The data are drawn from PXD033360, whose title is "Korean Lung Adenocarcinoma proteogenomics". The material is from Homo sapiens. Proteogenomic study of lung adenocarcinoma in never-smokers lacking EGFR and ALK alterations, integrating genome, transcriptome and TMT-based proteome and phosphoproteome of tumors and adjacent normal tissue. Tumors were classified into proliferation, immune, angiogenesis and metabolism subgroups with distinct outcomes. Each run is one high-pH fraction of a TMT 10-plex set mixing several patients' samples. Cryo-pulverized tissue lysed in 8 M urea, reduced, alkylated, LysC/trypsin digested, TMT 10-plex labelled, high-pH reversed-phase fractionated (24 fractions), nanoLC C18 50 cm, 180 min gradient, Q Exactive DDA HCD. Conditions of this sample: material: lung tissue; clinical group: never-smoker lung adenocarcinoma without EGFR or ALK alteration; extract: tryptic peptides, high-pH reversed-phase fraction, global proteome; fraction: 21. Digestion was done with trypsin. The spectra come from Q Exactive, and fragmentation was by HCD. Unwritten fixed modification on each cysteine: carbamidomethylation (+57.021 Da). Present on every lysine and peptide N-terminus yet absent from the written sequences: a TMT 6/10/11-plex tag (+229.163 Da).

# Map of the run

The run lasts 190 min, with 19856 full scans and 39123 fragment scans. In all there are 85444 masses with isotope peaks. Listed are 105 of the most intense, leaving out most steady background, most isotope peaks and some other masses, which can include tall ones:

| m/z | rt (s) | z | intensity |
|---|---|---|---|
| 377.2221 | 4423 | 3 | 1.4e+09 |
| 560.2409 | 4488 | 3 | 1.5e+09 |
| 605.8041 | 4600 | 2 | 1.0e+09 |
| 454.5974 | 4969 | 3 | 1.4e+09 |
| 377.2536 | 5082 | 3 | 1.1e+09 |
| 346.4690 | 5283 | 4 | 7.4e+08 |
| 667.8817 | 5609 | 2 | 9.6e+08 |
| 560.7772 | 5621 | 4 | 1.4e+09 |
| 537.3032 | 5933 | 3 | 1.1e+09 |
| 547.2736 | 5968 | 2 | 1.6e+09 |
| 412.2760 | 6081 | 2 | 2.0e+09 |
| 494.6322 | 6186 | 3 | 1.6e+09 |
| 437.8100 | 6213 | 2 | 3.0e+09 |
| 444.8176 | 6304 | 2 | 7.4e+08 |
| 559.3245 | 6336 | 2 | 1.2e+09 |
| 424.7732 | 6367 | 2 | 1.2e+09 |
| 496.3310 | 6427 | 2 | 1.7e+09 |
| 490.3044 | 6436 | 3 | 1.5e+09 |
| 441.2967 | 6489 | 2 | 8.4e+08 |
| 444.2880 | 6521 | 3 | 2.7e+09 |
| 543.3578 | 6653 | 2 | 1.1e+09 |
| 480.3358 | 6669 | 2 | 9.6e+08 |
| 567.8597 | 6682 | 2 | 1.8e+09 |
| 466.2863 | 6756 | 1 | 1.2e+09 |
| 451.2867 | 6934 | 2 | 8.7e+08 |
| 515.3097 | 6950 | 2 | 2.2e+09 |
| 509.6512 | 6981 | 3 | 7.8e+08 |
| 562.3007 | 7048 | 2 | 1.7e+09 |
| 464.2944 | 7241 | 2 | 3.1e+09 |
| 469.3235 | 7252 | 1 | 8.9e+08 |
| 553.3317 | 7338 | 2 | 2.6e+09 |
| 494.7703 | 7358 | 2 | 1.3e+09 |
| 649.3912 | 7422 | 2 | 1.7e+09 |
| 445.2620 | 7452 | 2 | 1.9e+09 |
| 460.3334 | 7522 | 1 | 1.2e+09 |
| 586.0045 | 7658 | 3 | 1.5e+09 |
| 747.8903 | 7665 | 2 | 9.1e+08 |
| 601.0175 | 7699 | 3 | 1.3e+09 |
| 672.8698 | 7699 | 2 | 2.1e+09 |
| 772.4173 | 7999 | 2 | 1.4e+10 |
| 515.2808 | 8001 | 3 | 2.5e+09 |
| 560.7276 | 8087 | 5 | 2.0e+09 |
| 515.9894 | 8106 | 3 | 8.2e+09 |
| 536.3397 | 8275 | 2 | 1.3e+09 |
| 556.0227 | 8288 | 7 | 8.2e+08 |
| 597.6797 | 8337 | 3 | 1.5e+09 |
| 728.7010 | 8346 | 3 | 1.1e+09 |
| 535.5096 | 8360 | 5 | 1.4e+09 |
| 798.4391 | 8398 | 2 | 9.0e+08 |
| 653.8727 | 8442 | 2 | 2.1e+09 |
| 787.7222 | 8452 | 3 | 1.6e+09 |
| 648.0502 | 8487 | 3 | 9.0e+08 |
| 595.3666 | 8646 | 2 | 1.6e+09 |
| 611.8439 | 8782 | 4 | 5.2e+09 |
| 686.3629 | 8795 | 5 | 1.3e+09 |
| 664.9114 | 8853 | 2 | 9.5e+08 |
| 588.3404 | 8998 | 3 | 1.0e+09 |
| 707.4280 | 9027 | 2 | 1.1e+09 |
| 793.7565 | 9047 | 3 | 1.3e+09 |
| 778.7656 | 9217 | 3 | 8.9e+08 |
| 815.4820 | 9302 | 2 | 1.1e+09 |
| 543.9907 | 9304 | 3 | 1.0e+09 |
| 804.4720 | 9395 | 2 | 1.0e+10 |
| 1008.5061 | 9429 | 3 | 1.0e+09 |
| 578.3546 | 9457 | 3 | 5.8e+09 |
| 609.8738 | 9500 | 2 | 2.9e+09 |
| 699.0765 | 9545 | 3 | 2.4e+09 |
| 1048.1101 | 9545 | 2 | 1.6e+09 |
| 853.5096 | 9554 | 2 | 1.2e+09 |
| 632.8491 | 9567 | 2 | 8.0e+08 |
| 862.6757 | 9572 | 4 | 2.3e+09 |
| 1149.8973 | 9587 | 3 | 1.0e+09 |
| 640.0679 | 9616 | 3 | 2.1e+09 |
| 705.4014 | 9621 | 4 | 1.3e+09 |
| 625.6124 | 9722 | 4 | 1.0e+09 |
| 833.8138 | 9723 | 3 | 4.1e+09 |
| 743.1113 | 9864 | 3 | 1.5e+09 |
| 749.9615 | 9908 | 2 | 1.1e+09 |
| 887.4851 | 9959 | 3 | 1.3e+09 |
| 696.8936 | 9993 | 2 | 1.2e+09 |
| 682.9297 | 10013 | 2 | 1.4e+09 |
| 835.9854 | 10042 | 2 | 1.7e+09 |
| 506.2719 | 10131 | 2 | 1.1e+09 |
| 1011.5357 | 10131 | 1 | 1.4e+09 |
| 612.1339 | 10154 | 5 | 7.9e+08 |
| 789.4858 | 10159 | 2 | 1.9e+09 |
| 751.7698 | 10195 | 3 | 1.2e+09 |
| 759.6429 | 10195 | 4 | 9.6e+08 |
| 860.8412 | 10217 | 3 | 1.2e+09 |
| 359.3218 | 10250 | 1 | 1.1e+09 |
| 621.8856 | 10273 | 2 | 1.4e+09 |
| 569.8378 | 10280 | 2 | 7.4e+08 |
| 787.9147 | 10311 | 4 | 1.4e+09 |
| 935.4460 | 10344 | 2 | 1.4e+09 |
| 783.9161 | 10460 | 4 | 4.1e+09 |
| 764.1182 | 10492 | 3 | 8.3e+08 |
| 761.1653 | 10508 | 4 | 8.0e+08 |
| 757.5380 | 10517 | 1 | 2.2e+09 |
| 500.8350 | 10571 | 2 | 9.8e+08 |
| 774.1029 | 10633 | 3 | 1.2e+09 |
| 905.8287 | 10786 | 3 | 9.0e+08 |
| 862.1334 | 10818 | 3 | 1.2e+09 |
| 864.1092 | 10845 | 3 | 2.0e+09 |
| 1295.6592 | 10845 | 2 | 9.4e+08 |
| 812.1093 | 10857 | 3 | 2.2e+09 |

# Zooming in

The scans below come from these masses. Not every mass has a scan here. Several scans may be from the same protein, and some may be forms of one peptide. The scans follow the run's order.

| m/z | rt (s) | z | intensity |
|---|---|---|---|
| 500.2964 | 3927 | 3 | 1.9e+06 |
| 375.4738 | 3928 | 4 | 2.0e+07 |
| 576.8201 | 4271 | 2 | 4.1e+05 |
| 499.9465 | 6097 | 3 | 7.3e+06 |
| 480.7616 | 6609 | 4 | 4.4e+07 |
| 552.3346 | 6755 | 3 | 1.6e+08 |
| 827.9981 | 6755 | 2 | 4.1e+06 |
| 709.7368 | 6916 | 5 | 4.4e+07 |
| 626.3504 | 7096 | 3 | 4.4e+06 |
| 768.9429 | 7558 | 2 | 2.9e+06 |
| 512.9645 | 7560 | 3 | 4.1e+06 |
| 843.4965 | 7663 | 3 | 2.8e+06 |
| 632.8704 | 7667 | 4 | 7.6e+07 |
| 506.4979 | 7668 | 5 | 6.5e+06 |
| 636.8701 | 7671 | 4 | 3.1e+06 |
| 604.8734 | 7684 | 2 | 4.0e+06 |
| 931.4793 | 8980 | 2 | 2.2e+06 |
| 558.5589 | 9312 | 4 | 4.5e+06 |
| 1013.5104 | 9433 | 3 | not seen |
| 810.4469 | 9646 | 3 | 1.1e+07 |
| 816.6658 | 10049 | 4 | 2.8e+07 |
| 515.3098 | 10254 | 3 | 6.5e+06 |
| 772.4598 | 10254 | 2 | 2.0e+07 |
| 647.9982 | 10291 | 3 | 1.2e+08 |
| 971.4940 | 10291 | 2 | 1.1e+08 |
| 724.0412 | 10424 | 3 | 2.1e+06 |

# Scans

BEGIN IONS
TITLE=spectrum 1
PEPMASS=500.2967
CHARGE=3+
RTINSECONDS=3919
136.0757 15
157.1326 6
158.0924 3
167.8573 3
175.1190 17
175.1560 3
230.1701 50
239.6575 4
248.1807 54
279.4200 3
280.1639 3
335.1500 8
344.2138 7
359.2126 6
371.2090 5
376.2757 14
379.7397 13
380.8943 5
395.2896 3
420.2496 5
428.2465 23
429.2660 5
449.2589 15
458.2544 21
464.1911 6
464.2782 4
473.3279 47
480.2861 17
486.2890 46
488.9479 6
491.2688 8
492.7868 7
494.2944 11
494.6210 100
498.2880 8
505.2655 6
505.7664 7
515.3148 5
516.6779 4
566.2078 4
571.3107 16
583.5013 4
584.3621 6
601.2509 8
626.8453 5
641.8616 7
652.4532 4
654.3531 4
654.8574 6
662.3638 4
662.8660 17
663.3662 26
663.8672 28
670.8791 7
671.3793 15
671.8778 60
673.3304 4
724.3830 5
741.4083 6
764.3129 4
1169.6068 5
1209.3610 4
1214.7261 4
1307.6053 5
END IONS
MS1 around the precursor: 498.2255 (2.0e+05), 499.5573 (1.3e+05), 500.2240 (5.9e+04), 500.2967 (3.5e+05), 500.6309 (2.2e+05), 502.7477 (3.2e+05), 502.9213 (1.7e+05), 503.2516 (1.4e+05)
Candidate: ERPEREPK (prob. 99%)
From: SH3 domain-containing kinase-binding protein 1 (SH3KBP1, Q96B97)
Peak annotations:
376.2757	y1
473.3279	y2
379.7397	y4++
492.7868	y6++
380.8943	y7+++
359.2126	b1
515.3148	b2
741.4083	b4
371.2090	b4++
449.2589	b5++
584.3621	y3-H2O
498.2880	b2-NH3
724.3830	b4-NH3
505.2655	b6-NH3++
494.2944	p-H2O+++
494.6210	p-NH3+++
230.1701	whole tag
505.7664	b6-NH3++ iso1

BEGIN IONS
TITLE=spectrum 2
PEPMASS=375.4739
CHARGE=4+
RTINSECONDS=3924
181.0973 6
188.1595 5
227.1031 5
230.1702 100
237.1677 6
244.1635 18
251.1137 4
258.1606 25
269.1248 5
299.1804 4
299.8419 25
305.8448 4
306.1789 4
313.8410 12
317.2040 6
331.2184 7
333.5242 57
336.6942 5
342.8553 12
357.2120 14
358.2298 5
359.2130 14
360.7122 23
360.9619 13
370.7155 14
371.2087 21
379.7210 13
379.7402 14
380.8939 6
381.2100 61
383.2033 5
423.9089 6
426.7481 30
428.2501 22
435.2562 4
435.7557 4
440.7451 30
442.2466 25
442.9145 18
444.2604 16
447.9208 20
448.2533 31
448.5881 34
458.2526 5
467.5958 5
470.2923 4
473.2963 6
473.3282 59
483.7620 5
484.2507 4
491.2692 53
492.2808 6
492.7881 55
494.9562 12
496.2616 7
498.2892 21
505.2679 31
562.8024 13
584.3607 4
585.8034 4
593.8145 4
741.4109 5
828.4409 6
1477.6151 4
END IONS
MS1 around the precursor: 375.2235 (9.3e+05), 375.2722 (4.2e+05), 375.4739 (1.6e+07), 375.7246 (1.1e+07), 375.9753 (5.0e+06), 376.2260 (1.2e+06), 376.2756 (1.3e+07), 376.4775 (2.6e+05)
Same neutral mass as scan 1, in a different charge state and at about the same time. Shared peaks include scan 1's b1, b4, b4++, y2, y4++, y6++ and y7+++.
Candidate: ERPEREPK (prob. 99%)
From: SH3 domain-containing kinase-binding protein 1 (SH3KBP1, Q96B97)
Peak annotations:
473.3282	y2
237.1677	y2++
379.7402	y4++
444.2604	y5++
492.7881	y6++
380.8939	y7+++
359.2130	b1
258.1606	b2++
741.4109	b4
371.2087	b4++
299.8419	b5+++
342.8553	b6+++
584.3607	y3-H2O
435.2562	y5-H2O++
498.2892	b2-NH3
440.7451	b5-NH3++
505.2679	b6-NH3++
331.2184	a1
383.2033	int(RPE)
230.1702	whole tag
435.7557	y5-H2O++ iso1

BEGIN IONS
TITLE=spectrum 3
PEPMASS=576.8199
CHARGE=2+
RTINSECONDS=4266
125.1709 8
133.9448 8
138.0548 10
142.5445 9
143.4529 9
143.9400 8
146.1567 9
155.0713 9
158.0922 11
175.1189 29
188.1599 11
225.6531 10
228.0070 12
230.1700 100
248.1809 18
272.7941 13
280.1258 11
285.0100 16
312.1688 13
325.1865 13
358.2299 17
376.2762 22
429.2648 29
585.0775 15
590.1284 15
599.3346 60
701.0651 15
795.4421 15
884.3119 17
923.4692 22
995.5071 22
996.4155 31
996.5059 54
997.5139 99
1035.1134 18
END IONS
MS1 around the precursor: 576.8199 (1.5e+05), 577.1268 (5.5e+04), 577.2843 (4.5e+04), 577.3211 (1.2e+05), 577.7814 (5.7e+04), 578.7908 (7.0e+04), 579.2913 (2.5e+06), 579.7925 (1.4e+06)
Candidate: unidentified

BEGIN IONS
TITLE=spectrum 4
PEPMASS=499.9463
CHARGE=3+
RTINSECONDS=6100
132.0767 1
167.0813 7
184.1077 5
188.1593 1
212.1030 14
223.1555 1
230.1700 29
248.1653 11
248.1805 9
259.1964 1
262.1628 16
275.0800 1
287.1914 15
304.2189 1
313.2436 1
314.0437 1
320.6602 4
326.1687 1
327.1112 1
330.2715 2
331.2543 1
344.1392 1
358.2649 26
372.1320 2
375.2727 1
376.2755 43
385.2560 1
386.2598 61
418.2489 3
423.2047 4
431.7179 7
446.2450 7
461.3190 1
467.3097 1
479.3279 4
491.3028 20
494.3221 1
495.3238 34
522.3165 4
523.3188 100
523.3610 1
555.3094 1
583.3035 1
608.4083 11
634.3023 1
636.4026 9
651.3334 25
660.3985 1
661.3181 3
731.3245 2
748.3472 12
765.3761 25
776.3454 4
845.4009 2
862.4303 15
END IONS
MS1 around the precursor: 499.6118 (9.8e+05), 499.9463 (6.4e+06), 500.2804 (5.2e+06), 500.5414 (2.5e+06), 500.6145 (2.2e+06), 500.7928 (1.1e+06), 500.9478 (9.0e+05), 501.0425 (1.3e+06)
Candidate: GVHIPNCDK (prob. 99%)
From: Insulin-like growth factor-binding protein 3 (IGFBP3, P17936)
Peak annotations:
376.2755	y1
491.3028	y2
651.3334	y3
326.1687	y3++
765.3761	y4
862.4303	y5
431.7179	y5++
287.1914	b1
386.2598	b2
523.3188	b3
262.1628	b3++
636.4026	b4
634.3023	y3-NH3
748.3472	y4-NH3
845.4009	y5-NH3
423.2047	y5-NH3++
259.1964	a1
358.2649	a2
495.3238	a3
608.4083	a4
184.1077	int(PN-CO)
212.1030	int(PN)
275.0800	int(NC)
372.1320	int(PNC)
230.1700	whole tag

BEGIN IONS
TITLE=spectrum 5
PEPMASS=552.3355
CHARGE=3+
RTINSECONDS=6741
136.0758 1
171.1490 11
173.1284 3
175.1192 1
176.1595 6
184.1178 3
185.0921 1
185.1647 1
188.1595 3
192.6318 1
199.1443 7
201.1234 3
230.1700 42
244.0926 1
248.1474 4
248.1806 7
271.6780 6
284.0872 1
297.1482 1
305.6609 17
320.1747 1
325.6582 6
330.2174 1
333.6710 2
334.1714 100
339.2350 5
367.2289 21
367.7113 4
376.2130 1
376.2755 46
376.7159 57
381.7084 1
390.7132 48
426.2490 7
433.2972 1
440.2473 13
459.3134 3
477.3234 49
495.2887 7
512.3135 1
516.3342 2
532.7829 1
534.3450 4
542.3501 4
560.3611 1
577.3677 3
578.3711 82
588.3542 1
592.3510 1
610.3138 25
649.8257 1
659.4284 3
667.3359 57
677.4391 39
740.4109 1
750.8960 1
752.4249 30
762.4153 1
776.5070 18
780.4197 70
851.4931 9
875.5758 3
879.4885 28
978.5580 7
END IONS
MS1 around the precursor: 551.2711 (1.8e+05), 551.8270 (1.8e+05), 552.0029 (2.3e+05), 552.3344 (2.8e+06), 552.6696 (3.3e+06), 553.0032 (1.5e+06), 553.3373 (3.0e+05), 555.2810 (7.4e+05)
Candidate: HQDGLVVVTTK (prob. 99%)
From: Mucin-5AC (MUC5AC, P98088)
Peak annotations:
376.2755	y1
477.3234	y2
578.3711	y3
677.4391	y4
776.5070	y5
875.5758	y6
367.2289	b1
184.1178	b1++
495.2887	b2
248.1474	b2++
610.3138	b3
305.6609	b3++
667.3359	b4
334.1714	b4++
780.4197	b5
390.7132	b5++
879.4885	b6
440.2473	b6++
978.5580	b7
459.3134	y2-H2O
560.3611	y3-H2O
659.4284	y4-H2O
330.2174	y4-H2O++
297.1482	b3-NH3++
325.6582	b4-NH3++
762.4153	b5-H2O
381.7084	b5-H2O++
339.2350	a1
752.4249	a5
851.4931	a6
171.1490	int(VV-CO)
173.1284	int(VT-CO)
199.1443	int(VV)
201.1234	int(VT)
244.0926	int(QD)
230.1700	whole tag

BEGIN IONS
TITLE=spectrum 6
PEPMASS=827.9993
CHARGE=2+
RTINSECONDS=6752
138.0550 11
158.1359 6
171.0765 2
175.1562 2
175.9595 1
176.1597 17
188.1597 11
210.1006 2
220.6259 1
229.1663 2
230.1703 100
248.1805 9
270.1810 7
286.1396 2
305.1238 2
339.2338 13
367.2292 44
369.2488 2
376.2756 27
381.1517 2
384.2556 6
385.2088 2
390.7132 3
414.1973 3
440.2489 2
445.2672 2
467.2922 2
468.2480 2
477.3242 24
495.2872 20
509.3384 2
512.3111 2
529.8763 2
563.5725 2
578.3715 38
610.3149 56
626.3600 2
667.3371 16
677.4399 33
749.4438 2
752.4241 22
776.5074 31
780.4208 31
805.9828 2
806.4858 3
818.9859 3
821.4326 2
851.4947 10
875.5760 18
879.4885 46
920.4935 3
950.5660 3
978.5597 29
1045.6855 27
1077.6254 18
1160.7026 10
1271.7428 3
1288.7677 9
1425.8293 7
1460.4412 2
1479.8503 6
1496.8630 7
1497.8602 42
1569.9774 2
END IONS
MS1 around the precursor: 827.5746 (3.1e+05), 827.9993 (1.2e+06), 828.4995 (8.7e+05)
The same neutral mass as scan 5, at another charge and at about the same time. Recurring here: that scan's b6++, b7, y1, y2, y3, y4, y5 and y6.
Candidate: HQDGLVVVTTK (prob. 99%)
From: Mucin-5AC (MUC5AC, P98088)
Peak annotations:
376.2756	y1
477.3242	y2
578.3715	y3
677.4399	y4
776.5074	y5
875.5760	y6
1045.6855	y8
1160.7026	y9
1288.7677	y10
367.2292	b1
495.2872	b2
610.3149	b3
667.3371	b4
780.4208	b5
390.7132	b5++
879.4885	b6
440.2489	b6++
978.5597	b7
1077.6254	b8
1271.7428	y10-NH3
339.2338	a1
467.2922	a2
752.4241	a5
851.4947	a6
950.5660	a7
818.9859	p-H2O++
270.1810	int(GLV)
286.1396	int(DGL)
369.2488	int(GLVV)
385.2088	int(DGLV)
414.1973	int(QDGL)
230.1703	whole tag

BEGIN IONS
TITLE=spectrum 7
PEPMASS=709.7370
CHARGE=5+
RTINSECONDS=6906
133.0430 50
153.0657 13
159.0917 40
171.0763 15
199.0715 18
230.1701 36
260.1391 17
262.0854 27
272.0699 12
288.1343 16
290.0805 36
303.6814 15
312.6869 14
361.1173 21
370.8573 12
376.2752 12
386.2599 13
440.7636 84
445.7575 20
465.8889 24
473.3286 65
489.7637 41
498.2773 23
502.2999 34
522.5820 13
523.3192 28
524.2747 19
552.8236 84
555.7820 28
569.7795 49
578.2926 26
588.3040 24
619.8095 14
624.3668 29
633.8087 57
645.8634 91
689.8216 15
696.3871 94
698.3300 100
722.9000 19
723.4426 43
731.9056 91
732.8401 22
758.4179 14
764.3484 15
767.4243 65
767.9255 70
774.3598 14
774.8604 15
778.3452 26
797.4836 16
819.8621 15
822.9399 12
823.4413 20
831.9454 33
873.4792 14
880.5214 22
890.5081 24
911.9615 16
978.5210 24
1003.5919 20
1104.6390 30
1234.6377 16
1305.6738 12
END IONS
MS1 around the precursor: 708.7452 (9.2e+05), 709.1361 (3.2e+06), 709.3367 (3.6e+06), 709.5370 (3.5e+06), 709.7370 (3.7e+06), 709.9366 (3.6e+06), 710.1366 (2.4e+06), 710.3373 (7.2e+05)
Candidate: VGHTVGM(ox)DCQECTCEAATWTLTCRPK isolated at M+2 (prob. 98%)
From: Mucin-5AC (MUC5AC, P98088)
Peak annotations:
376.2752	y1
473.3286	y2
890.5081	y5
445.7575	y5++
1003.5919	y6
502.2999	y6++
1104.6390	y7
552.8236	y7++
645.8634	y8++
696.3871	y9++
731.9056	y10++
767.4243	y11++
831.9454	y12++
911.9615	y13++
386.2599	b2
523.3192	b3
624.3668	b4
312.6869	b4++
873.4792	y5-NH3
722.9000	y10-H2O++
758.4179	y11-H2O++
822.9399	y12-H2O++
303.6814	b4-H2O++
978.5210	b8-CH4SO
260.1391	int(TW-CO)
262.0854	int(CT)
272.0699	int(EC-H2O)
288.1343	int(TW)
290.0805	int(EC)
361.1173	int(CEA)
133.0430	immonium C(cam)
159.0917	immonium W
230.1701	whole tag
767.9255	y11++ iso1
823.4413	y12-H2O++ iso1

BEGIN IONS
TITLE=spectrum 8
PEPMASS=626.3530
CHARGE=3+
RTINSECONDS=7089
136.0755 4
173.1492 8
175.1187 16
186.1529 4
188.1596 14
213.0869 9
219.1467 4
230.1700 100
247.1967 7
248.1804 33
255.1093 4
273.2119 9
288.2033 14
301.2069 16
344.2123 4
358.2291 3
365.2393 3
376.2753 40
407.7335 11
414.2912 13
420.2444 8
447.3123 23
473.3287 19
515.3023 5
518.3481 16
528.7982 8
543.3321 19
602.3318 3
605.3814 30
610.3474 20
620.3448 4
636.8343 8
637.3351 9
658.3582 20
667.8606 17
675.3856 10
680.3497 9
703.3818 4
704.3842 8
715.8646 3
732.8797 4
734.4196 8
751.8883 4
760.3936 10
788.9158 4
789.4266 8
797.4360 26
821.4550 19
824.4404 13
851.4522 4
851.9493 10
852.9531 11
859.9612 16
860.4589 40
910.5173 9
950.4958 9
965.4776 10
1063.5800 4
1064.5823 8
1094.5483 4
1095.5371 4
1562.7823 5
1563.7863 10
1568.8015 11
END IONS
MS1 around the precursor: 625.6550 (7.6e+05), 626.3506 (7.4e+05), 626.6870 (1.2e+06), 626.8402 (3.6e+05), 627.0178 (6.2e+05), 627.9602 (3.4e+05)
Candidate: ALEDRLESESAAK (prob. 99%)
From: Golgin subfamily A member 4 (GOLGA4, Q13439)
Peak annotations:
376.2753	y1
447.3123	y2
518.3481	y3
605.3814	y4
734.4196	y5
821.4550	y6
950.4958	y7
1063.5800	y8
610.3474	y9++
667.8606	y10++
788.9158	y12++
301.2069	b1
414.2912	b2
543.3321	b3
658.3582	b4
407.7335	b5++
528.7982	b7++
636.8343	b9++
680.3497	b10++
715.8646	b11++
797.4360	b5-NH3
910.5173	b6-NH3
273.2119	a1
620.3448	p-H2O+++
230.1700	whole tag
637.3351	b9++ iso1

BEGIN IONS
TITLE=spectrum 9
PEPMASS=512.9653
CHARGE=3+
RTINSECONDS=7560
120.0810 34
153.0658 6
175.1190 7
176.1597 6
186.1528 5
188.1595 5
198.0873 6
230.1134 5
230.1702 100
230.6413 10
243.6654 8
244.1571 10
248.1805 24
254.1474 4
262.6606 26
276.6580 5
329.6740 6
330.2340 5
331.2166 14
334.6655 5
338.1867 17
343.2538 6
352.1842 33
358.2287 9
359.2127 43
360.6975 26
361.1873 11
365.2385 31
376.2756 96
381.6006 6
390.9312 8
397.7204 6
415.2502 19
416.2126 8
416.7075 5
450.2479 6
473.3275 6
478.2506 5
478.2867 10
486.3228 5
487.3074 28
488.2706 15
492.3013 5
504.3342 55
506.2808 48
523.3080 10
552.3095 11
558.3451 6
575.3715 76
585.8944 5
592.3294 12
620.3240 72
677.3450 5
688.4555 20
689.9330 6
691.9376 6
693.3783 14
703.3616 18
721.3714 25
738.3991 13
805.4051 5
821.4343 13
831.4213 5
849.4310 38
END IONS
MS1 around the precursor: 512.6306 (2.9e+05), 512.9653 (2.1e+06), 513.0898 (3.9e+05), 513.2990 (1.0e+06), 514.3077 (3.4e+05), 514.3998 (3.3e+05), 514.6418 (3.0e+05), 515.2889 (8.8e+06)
Candidate: EFNTQLAQK (prob. 99%)
From: Golgin subfamily A member 4 (GOLGA4, Q13439)
Peak annotations:
376.2756	y1
504.3342	y2
575.3715	y3
688.4555	y4
359.2127	b1
506.2808	b2
620.3240	b3
721.3714	b4
849.4310	b5
486.3228	y2-H2O
487.3074	y2-NH3
244.1571	y2-NH3++
558.3451	y3-NH3
488.2706	b2-H2O
703.3616	b4-H2O
831.4213	b5-H2O
331.2166	a1
478.2867	a2
592.3294	a3
693.3783	a4
821.4343	a5
230.1134	int(TQ)
120.0810	immonium F
230.1702	whole tag

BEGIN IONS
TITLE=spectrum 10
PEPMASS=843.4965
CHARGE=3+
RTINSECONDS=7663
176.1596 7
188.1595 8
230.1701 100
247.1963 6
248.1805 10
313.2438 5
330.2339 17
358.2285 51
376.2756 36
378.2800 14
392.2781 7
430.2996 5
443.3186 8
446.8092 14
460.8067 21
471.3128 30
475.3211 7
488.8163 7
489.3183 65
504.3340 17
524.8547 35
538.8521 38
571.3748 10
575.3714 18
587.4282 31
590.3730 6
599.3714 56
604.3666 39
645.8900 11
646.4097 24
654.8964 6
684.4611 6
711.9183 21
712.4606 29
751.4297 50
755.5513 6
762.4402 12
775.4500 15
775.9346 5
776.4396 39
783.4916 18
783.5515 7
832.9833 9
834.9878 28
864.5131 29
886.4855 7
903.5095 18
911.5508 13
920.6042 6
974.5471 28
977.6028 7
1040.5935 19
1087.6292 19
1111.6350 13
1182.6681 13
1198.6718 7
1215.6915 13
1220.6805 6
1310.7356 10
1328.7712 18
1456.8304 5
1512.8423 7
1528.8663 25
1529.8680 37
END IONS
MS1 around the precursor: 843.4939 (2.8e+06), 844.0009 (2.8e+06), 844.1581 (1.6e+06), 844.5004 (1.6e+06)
Candidate: KPVHGVMTNEIIFNNK (prob. 90%)
From: Mucin-5AC (MUC5AC, P98088)
Peak annotations:
376.2756	y1
604.3666	y3
751.4297	y4
864.5131	y5
977.6028	y6
1220.6805	y8
587.4282	b1
783.5515	b3
392.2781	b3++
920.6042	b4
460.8067	b4++
489.3183	b5++
538.8521	b6++
654.8964	b8++
711.9183	b9++
776.4396	b10++
832.9833	b11++
645.8900	b8-H2O++
755.5513	a3
230.1701	whole tag

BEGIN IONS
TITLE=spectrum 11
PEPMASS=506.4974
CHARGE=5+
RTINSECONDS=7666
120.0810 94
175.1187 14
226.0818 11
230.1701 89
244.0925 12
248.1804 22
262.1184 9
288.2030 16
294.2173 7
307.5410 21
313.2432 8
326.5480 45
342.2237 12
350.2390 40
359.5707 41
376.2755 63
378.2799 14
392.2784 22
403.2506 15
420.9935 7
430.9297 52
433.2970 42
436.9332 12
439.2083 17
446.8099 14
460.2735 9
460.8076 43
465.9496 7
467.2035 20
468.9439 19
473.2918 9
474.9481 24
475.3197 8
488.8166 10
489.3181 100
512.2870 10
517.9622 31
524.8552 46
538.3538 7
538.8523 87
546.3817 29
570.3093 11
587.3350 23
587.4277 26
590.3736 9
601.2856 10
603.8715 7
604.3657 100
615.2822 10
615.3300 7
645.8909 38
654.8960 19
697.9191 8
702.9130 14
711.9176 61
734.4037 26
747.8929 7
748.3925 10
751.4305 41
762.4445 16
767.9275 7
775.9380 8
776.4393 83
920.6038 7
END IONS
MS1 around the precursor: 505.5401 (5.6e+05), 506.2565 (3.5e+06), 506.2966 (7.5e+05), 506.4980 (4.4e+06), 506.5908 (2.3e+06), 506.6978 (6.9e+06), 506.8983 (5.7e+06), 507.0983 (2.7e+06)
Same neutral mass as scan 10, in a different charge state and at about the same time. Shared peaks include that scan's b5++, b6++, b8++, b9++, b10++, y1, y3 and y4.
Candidate: KPVHGVMTNEIIFNNK (prob. 99%)
From: Mucin-5AC (MUC5AC, P98088)
Peak annotations:
376.2755	y1
604.3657	y3
751.4305	y4
587.4277	b1
294.2173	b1++
392.2784	b3++
920.6038	b4
460.8076	b4++
307.5410	b4+++
489.3181	b5++
326.5480	b5+++
538.8523	b6++
359.5707	b6+++
403.2506	b7+++
654.8960	b8++
436.9332	b8+++
711.9176	b9++
474.9481	b9+++
776.4393	b10++
517.9622	b10+++
473.2918	y2-NH3
587.3350	y3-NH3
734.4037	y4-NH3
645.8909	b8-H2O++
702.9130	b9-H2O++
767.9275	b10-NH3++
226.0818	int(NE-H2O)
244.0925	int(NE)
262.1184	int(FN)
120.0810	immonium F
230.1701	whole tag

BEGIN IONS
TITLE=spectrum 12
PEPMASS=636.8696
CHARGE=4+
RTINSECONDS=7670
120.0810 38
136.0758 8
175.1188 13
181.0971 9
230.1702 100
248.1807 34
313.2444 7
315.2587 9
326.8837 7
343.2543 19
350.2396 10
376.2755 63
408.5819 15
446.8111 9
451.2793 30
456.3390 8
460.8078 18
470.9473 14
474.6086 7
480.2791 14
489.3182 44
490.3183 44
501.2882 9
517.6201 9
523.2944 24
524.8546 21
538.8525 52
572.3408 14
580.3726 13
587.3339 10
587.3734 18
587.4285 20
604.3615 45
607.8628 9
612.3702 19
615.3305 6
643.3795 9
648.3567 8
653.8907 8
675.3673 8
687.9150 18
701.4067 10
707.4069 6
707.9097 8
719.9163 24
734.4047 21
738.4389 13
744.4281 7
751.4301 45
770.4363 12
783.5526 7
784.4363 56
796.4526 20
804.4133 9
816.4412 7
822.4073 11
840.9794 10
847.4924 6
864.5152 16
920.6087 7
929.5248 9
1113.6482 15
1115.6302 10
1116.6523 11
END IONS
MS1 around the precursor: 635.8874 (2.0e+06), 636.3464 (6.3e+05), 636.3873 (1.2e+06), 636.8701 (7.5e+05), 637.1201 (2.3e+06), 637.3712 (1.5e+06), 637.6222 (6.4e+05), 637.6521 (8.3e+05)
Relative to scan 10, this peptide measures about 15.98 Da heavier. Shared peaks include that scan's b4, b4++, b5++, b6++, y1, y3, y4 and y5. Moved by the same mass, divided by the ion's charge: scan 10's b9++ to 719.9163, b10++ to 784.4363, b11++ to 840.9794.
Candidate: KPVHGVM(ox)TNEIIFNNK (prob. 99%)
From: Mucin-5AC (MUC5AC, P98088)
Peak annotations:
376.2755	y1
490.3183	y2
604.3615	y3
751.4301	y4
864.5152	y5
587.4285	b1
783.5526	b3
920.6087	b4
460.8078	b4++
489.3182	b5++
538.8525	b6++
612.3702	b7++
408.5819	b7+++
719.9163	b9++
480.2791	b9+++
784.4363	b10++
523.2944	b10+++
840.9794	b11++
587.3339	y3-NH3
734.4047	y4-NH3
847.4924	y5-NH3
804.4133	y12-NH3++
653.8907	b8-H2O++
120.0810	immonium F
230.1702	whole tag

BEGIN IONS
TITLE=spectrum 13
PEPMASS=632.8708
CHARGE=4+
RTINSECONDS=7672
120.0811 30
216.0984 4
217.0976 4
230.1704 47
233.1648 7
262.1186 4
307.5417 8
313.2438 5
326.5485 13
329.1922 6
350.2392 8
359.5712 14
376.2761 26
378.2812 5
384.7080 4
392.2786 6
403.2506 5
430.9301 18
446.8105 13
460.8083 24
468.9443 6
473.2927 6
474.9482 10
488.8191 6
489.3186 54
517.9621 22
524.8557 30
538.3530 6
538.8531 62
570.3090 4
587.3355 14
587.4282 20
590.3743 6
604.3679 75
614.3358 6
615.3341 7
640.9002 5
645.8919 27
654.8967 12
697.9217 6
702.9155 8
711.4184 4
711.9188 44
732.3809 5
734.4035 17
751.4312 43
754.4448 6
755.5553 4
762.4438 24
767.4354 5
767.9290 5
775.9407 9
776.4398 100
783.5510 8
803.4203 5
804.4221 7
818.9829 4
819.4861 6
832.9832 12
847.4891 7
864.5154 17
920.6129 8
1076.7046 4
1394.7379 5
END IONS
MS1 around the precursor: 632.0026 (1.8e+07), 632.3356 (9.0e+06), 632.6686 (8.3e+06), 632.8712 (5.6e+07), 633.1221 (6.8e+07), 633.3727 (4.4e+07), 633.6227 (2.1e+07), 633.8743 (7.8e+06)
The same neutral mass as scan 11, in a different charge state and at about the same time. Shared peaks include scan 11's b8++, b9++, b9+++, b10++, b10+++, y1, y3 and y4.
Candidate: KPVHGVMTNEIIFNNK (prob. 99%)
From: Mucin-5AC (MUC5AC, P98088)
Peak annotations:
376.2761	y1
604.3679	y3
751.4312	y4
864.5154	y5
587.4282	b1
783.5510	b3
392.2786	b3++
920.6129	b4
460.8083	b4++
307.5417	b4+++
489.3186	b5++
326.5485	b5+++
1076.7046	b6
538.8531	b6++
359.5712	b6+++
403.2506	b7+++
654.8967	b8++
711.9188	b9++
474.9482	b9+++
776.4398	b10++
517.9621	b10+++
832.9832	b11++
473.2927	y2-NH3
587.3355	y3-NH3
734.4035	y4-NH3
847.4891	y5-NH3
645.8919	b8-H2O++
702.9155	b9-H2O++
767.4354	b10-H2O++
767.9290	b10-NH3++
755.5553	a3
216.0984	int(TN)
262.1186	int(FN)
120.0811	immonium F
230.1704	whole tag

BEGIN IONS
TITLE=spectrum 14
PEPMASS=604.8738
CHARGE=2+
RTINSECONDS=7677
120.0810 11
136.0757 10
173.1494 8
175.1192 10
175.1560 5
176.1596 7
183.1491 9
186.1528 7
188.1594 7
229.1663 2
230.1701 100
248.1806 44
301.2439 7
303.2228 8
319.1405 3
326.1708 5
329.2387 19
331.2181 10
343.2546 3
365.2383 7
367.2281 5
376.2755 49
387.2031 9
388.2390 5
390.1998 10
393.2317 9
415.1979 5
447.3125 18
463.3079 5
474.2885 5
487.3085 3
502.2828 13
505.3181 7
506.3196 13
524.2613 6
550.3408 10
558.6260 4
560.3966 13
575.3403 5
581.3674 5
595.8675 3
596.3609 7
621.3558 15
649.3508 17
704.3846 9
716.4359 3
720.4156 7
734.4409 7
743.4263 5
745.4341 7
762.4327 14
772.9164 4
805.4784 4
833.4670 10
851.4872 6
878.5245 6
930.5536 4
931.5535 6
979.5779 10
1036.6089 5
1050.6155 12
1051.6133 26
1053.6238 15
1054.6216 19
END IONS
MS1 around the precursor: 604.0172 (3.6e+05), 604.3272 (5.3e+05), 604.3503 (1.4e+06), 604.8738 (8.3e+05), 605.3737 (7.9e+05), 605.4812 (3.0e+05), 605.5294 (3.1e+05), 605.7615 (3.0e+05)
Candidate: TGNFLAK (prob. 99%)
From: WD repeat-containing protein 81 (WDR81, Q562E7)
Peak annotations:
376.2755	y1
447.3125	y2
560.3966	y3
878.5245	y6
331.2181	b1
388.2390	b2
502.2828	b3
649.3508	b4
762.4327	b5
833.4670	b6
303.2228	a1
474.2885	a3
621.3558	a4
734.4409	a5
805.4784	a6
595.8675	p-H2O++
596.3609	p-NH3++
319.1405	int(GNF)
120.0810	immonium F
230.1701	whole tag

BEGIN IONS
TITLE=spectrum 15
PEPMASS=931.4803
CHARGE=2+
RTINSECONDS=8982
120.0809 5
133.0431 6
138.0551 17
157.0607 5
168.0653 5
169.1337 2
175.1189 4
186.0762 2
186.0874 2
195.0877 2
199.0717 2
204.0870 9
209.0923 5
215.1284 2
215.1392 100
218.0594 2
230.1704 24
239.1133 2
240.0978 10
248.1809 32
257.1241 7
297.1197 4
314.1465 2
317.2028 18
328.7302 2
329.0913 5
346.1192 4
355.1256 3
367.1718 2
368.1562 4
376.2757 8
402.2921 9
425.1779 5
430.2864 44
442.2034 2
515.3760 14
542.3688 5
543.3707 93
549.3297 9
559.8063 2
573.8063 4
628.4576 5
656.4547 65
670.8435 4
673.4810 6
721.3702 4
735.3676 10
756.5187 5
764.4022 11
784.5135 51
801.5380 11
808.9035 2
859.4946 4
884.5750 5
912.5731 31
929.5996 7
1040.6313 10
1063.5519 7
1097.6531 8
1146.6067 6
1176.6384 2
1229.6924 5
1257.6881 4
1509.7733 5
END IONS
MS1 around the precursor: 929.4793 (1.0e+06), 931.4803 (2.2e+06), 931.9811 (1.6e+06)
Candidate: SLIIQQQGCSSSEPV (prob. 99%)
From: Mucin-5AC (MUC5AC, P98088)
Peak annotations:
215.1392	y2
317.2028	b1
430.2864	b2
543.3707	b3
656.4547	b4
784.5135	b5
912.5731	b6
1040.6313	b7
1097.6531	b8
1257.6881	b9
402.2921	a2
515.3760	a3
628.4576	a4
756.5187	a5
884.5750	a6
1229.6924	a9
186.0874	int(QG)
218.0594	int(GC)
257.1241	int(QQ)
314.1465	int(QQG)
346.1192	int(QGC)
442.2034	int(QQQG)
133.0431	immonium C(cam)
230.1704	whole tag

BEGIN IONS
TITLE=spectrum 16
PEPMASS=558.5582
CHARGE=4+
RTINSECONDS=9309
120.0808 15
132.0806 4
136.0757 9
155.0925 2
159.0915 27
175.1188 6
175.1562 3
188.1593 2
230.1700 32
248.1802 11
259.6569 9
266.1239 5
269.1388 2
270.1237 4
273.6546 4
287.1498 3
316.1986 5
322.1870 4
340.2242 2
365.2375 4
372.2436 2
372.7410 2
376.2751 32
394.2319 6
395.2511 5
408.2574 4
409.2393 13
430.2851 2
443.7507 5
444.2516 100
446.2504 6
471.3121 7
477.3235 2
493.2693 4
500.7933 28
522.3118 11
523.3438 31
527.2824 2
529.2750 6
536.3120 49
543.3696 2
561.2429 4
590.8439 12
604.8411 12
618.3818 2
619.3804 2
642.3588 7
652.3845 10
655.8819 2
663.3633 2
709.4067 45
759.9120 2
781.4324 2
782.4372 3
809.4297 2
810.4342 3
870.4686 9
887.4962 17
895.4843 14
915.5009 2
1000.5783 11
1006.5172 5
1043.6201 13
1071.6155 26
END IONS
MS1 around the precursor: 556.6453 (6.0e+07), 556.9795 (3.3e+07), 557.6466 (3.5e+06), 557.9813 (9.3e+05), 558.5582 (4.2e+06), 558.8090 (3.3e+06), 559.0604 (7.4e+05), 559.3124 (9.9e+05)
Candidate: RCILDLAHQWGEFK (prob. 99%)
From: Branched-chain-amino-acid aminotransferase, cytosolic (BCAT1, P54687)
Peak annotations:
376.2751	y1
523.3438	y2
652.3845	y3
709.4067	y4
895.4843	y5
273.6546	b2++
887.4962	b5
444.2516	b5++
1000.5783	b6
500.7933	b6++
1071.6155	b7
536.3120	b7++
604.8411	b8++
446.2504	b9+++
527.2824	b11+++
1006.5172	y6-NH3
529.2750	b2-NH3
642.3588	b3-NH3
870.4686	b5-NH3
1043.6201	a7
266.1239	int(HQ)
322.1870	int(LAH)
120.0808	immonium F
159.0915	immonium W
230.1700	whole tag

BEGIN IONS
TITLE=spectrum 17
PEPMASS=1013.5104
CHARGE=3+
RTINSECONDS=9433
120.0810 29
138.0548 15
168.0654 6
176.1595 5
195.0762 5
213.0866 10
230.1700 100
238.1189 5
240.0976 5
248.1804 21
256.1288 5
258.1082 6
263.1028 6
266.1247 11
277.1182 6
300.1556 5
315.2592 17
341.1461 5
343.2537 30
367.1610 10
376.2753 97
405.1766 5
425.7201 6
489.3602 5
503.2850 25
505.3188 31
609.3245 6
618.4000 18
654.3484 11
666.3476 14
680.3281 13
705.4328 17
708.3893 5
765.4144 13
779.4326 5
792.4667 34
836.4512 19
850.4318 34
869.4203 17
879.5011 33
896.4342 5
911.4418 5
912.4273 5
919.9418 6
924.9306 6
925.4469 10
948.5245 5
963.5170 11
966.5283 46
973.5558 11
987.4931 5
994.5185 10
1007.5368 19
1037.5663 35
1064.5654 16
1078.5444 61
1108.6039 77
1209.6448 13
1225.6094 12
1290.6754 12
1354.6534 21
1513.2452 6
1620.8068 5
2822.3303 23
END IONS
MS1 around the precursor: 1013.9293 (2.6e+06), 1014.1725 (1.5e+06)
Candidate: LCYVALDFEQEMAMAASSSSLEK (prob. 90%)
From: POTE ankyrin domain family member I (POTEI, P0CG38)
Peak annotations:
376.2753	y1
505.3188	y2
618.4000	y3
705.4328	y4
792.4667	y5
879.5011	y6
966.5283	y7
1037.5663	y8
1108.6039	y9
343.2537	b1
503.2850	b2
666.3476	b3
765.4144	b4
836.4512	b5
1064.5654	b7
948.5245	y7-H2O
315.2592	a1
240.0976	int(EQ-H2O)
258.1082	int(EQ)
263.1028	int(DF)
277.1182	int(FE)
300.1556	int(ALD)
405.1766	int(FEQ)
120.0810	immonium F
230.1700	whole tag

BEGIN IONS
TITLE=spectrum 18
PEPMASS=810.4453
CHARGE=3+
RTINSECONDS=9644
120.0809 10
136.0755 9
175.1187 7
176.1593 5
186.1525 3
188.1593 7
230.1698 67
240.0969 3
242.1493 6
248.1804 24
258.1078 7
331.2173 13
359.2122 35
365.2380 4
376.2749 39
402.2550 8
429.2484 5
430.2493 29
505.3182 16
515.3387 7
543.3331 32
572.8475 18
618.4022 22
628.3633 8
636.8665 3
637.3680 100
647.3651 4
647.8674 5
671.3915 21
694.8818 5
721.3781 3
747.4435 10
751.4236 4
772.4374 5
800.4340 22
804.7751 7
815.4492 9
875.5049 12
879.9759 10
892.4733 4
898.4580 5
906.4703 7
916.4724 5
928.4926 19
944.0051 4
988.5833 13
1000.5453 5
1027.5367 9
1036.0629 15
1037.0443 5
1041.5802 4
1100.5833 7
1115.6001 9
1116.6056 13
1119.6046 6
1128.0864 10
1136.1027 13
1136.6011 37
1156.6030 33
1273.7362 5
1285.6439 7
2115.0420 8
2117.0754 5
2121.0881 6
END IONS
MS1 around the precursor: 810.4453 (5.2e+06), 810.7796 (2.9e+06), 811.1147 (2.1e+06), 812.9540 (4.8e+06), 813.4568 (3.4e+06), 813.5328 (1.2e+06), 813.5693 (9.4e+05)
Candidate: EALQEQLDERLQELEK (prob. 99%)
From: Golgin subfamily A member 4 (GOLGA4, Q13439)
Peak annotations:
376.2749	y1
505.3182	y2
618.4022	y3
747.4435	y4
875.5049	y5
988.5833	y6
572.8475	y7++
1273.7362	y8
637.3680	y8++
694.8818	y9++
751.4236	y10++
815.4492	y11++
879.9759	y12++
944.0051	y13++
1000.5453	y14++
1036.0629	y15++
359.2122	b1
430.2493	b2
543.3331	b3
671.3915	b4
800.4340	b5
928.4926	b6
1041.5802	b7
1156.6030	b8
1285.6439	b9
721.3781	b10++
906.4703	b13++
1027.5367	b15++
429.2484	y5-H2O++
628.3633	y8-H2O++
331.2173	a1
402.2550	a2
515.3387	a3
772.4374	a5
804.7751	p-NH3+++
240.0969	int(QE-H2O)
242.1493	int(LQ)
258.1078	int(QE)
230.1698	whole tag

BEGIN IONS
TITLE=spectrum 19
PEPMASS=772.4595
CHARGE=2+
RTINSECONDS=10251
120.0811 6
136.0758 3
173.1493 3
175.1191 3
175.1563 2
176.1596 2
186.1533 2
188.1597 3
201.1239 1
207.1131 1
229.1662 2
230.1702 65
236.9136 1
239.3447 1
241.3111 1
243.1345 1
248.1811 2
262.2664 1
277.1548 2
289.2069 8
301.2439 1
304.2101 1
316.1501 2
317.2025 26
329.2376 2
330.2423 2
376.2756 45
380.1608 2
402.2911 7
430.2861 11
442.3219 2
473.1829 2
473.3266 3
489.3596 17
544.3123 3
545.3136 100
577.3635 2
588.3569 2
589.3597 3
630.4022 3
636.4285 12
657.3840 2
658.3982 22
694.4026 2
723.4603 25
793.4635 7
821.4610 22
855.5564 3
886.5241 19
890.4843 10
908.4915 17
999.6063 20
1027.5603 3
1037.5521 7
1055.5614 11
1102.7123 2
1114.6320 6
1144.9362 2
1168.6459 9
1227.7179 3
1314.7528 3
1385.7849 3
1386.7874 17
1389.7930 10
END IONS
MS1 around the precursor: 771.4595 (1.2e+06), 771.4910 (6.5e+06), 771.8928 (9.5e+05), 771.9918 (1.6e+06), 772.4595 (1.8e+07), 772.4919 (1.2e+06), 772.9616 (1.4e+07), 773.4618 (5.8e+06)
Candidate: SLDIYSFIK (prob. 99%)
From: Translation initiation factor eIF2B subunit gamma (EIF2B3, Q9NR50)
Peak annotations:
376.2756	y1
489.3596	y2
636.4285	y3
723.4603	y4
886.5241	y5
999.6063	y6
1114.6320	y7
1227.7179	y8
317.2025	b1
430.2861	b2
545.3136	b3
658.3982	b4
821.4610	b5
908.4915	b6
1055.5614	b7
1168.6459	b8
890.4843	b6-H2O
1037.5521	b7-H2O
289.2069	a1
402.2911	a2
630.4022	a4
793.4635	a5
1027.5603	a7
277.1548	int(IY)
120.0811	immonium F
136.0758	immonium Y
230.1702	whole tag

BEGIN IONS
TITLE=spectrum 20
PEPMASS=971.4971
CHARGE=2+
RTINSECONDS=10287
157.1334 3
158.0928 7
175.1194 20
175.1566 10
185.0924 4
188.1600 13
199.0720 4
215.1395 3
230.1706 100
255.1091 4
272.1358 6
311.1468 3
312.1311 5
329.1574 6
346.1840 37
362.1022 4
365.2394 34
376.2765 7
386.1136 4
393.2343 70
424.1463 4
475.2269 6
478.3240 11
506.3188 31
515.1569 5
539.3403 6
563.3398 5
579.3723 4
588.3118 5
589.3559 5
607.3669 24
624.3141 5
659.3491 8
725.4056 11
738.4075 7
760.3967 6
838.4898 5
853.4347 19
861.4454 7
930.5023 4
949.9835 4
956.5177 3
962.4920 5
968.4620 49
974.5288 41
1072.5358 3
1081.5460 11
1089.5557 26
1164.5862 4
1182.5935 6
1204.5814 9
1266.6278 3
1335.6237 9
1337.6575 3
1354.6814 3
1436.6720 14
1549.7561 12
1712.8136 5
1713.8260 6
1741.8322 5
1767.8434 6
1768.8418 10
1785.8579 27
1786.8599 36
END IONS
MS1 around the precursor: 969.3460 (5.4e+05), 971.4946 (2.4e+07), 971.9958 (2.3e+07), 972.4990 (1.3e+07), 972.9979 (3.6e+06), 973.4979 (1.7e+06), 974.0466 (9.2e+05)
Candidate: YLTMDDLTTALEGNR (prob. 99%)
From: Branched-chain-amino-acid aminotransferase, cytosolic (BCAT1, P54687)
Peak annotations:
175.1194	y1
346.1840	y3
475.2269	y4
588.3118	y5
659.3491	y6
760.3967	y7
861.4454	y8
974.5288	y9
1089.5557	y10
1204.5814	y11
1335.6237	y12
1436.6720	y13
1549.7561	y14
393.2343	b1
506.3188	b2
607.3669	b3
738.4075	b4
853.4347	b5
968.4620	b6
1081.5460	b7
1182.5935	b8
1354.6814	b10
158.0928	y1-NH3
272.1358	y2-NH3
329.1574	y3-NH3
956.5177	y9-H2O
1072.5358	y10-NH3
589.3559	b3-H2O
1164.5862	b8-H2O
365.2394	a1
478.3240	a2
579.3723	a3
962.4920	p-H2O++
215.1395	int(LT)
362.1022	int(MDD)
230.1706	whole tag

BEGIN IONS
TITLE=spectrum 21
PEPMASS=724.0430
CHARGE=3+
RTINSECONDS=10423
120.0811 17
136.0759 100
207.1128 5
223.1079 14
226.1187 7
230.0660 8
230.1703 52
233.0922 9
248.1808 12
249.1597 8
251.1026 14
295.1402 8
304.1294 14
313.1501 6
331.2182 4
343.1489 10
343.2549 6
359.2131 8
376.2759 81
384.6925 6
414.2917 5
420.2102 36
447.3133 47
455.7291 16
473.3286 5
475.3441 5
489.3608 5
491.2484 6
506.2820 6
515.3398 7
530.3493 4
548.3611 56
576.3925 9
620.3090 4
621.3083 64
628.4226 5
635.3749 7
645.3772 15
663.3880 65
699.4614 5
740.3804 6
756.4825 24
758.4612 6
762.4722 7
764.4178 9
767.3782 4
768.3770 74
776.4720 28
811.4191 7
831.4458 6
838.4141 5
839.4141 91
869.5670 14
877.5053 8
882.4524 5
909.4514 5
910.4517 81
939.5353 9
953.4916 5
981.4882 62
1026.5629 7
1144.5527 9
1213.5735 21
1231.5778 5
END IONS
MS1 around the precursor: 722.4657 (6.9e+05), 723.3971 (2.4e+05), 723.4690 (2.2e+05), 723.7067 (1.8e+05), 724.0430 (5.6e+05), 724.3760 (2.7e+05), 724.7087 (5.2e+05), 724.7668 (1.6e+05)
Candidate: EFDFAAAYSYLDTAK (prob. 99%)
From: Secernin-3 (SCRN3, Q0VDG4)
Peak annotations:
376.2759	y1
447.3133	y2
548.3611	y3
663.3880	y4
776.4720	y5
939.5353	y6
1026.5629	y7
359.2131	b1
506.2820	b2
621.3083	b3
768.3770	b4
839.4141	b5
910.4517	b6
981.4882	b7
1144.5527	b8
1231.5778	b9
530.3493	y3-H2O
645.3772	y4-H2O
758.4612	y5-H2O
1213.5735	b9-H2O
331.2182	a1
740.3804	a4
811.4191	a5
882.4524	a6
953.4916	a7
223.1079	int(YS-CO)
233.0922	int(YS-H2O)
251.1026	int(YS)
120.0811	immonium F
136.0759	immonium Y
230.1703	whole tag

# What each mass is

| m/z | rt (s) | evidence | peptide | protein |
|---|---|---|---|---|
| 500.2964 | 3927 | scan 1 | ERPEREPK | SH3KBP1 |
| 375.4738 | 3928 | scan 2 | ERPEREPK | SH3KBP1 |
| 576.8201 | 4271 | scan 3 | unassigned | - |
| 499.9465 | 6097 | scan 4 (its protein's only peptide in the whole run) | GVHIPNCDK | IGFBP3 (rests on one peptide) |
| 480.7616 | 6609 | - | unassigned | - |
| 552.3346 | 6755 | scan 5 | HQDGLVVVTTK | MUC5AC |
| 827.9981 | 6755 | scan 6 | HQDGLVVVTTK | MUC5AC |
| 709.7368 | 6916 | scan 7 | VGHTVGM(ox)DCQECTCEAATWTLTCRPK isolated at M+2 | MUC5AC |
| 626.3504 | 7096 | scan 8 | ALEDRLESESAAK | GOLGA4 |
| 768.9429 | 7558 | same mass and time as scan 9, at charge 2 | EFNTQLAQK | GOLGA4 |
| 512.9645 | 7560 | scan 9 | EFNTQLAQK | GOLGA4 |
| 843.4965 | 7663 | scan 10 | KPVHGVMTNEIIFNNK | MUC5AC |
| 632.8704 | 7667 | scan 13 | KPVHGVMTNEIIFNNK | MUC5AC |
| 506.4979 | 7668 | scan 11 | KPVHGVMTNEIIFNNK | MUC5AC |
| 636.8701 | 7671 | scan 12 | KPVHGVM(ox)TNEIIFNNK | MUC5AC |
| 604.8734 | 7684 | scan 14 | TGNFLAK | WDR81 |
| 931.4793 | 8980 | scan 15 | SLIIQQQGCSSSEPV | MUC5AC |
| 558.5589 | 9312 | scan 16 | RCILDLAHQWGEFK | BCAT1 |
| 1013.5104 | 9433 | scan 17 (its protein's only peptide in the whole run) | LCYVALDFEQEMAMAASSSSLEK | POTEI (rests on one peptide) |
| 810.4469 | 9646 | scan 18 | EALQEQLDERLQELEK | GOLGA4 |
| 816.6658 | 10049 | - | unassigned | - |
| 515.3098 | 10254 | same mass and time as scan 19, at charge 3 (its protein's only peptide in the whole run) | SLDIYSFIK | EIF2B3 (rests on one peptide) |
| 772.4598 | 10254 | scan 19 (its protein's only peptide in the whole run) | SLDIYSFIK | EIF2B3 (rests on one peptide) |
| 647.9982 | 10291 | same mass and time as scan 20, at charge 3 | YLTMDDLTTALEGNR | BCAT1 |
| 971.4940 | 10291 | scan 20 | YLTMDDLTTALEGNR | BCAT1 |
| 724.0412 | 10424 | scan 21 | EFDFAAAYSYLDTAK | SCRN3 |

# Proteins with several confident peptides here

- Scans 5, 6, 7, 10, 11, 12, 13 and 15: 4 peptides of Mucin-5AC (MUC5AC, P98088). These scans cover residues 4993-5008, 5288-5313, 5485-5495 and 5538-5552 of its 5654 residues.
- Scans 8, 9 and 18: 3 peptides of Golgin subfamily A member 4 (GOLGA4, Q13439). These scans cover residues 317-332, 1624-1636 and 2000-2008 of its 2230 residues.
- Scans 16 and 20: 2 peptides of Branched-chain-amino-acid aminotransferase, cytosolic (BCAT1, P54687). These scans cover residues 292-305 and 310-324 of its 386 residues.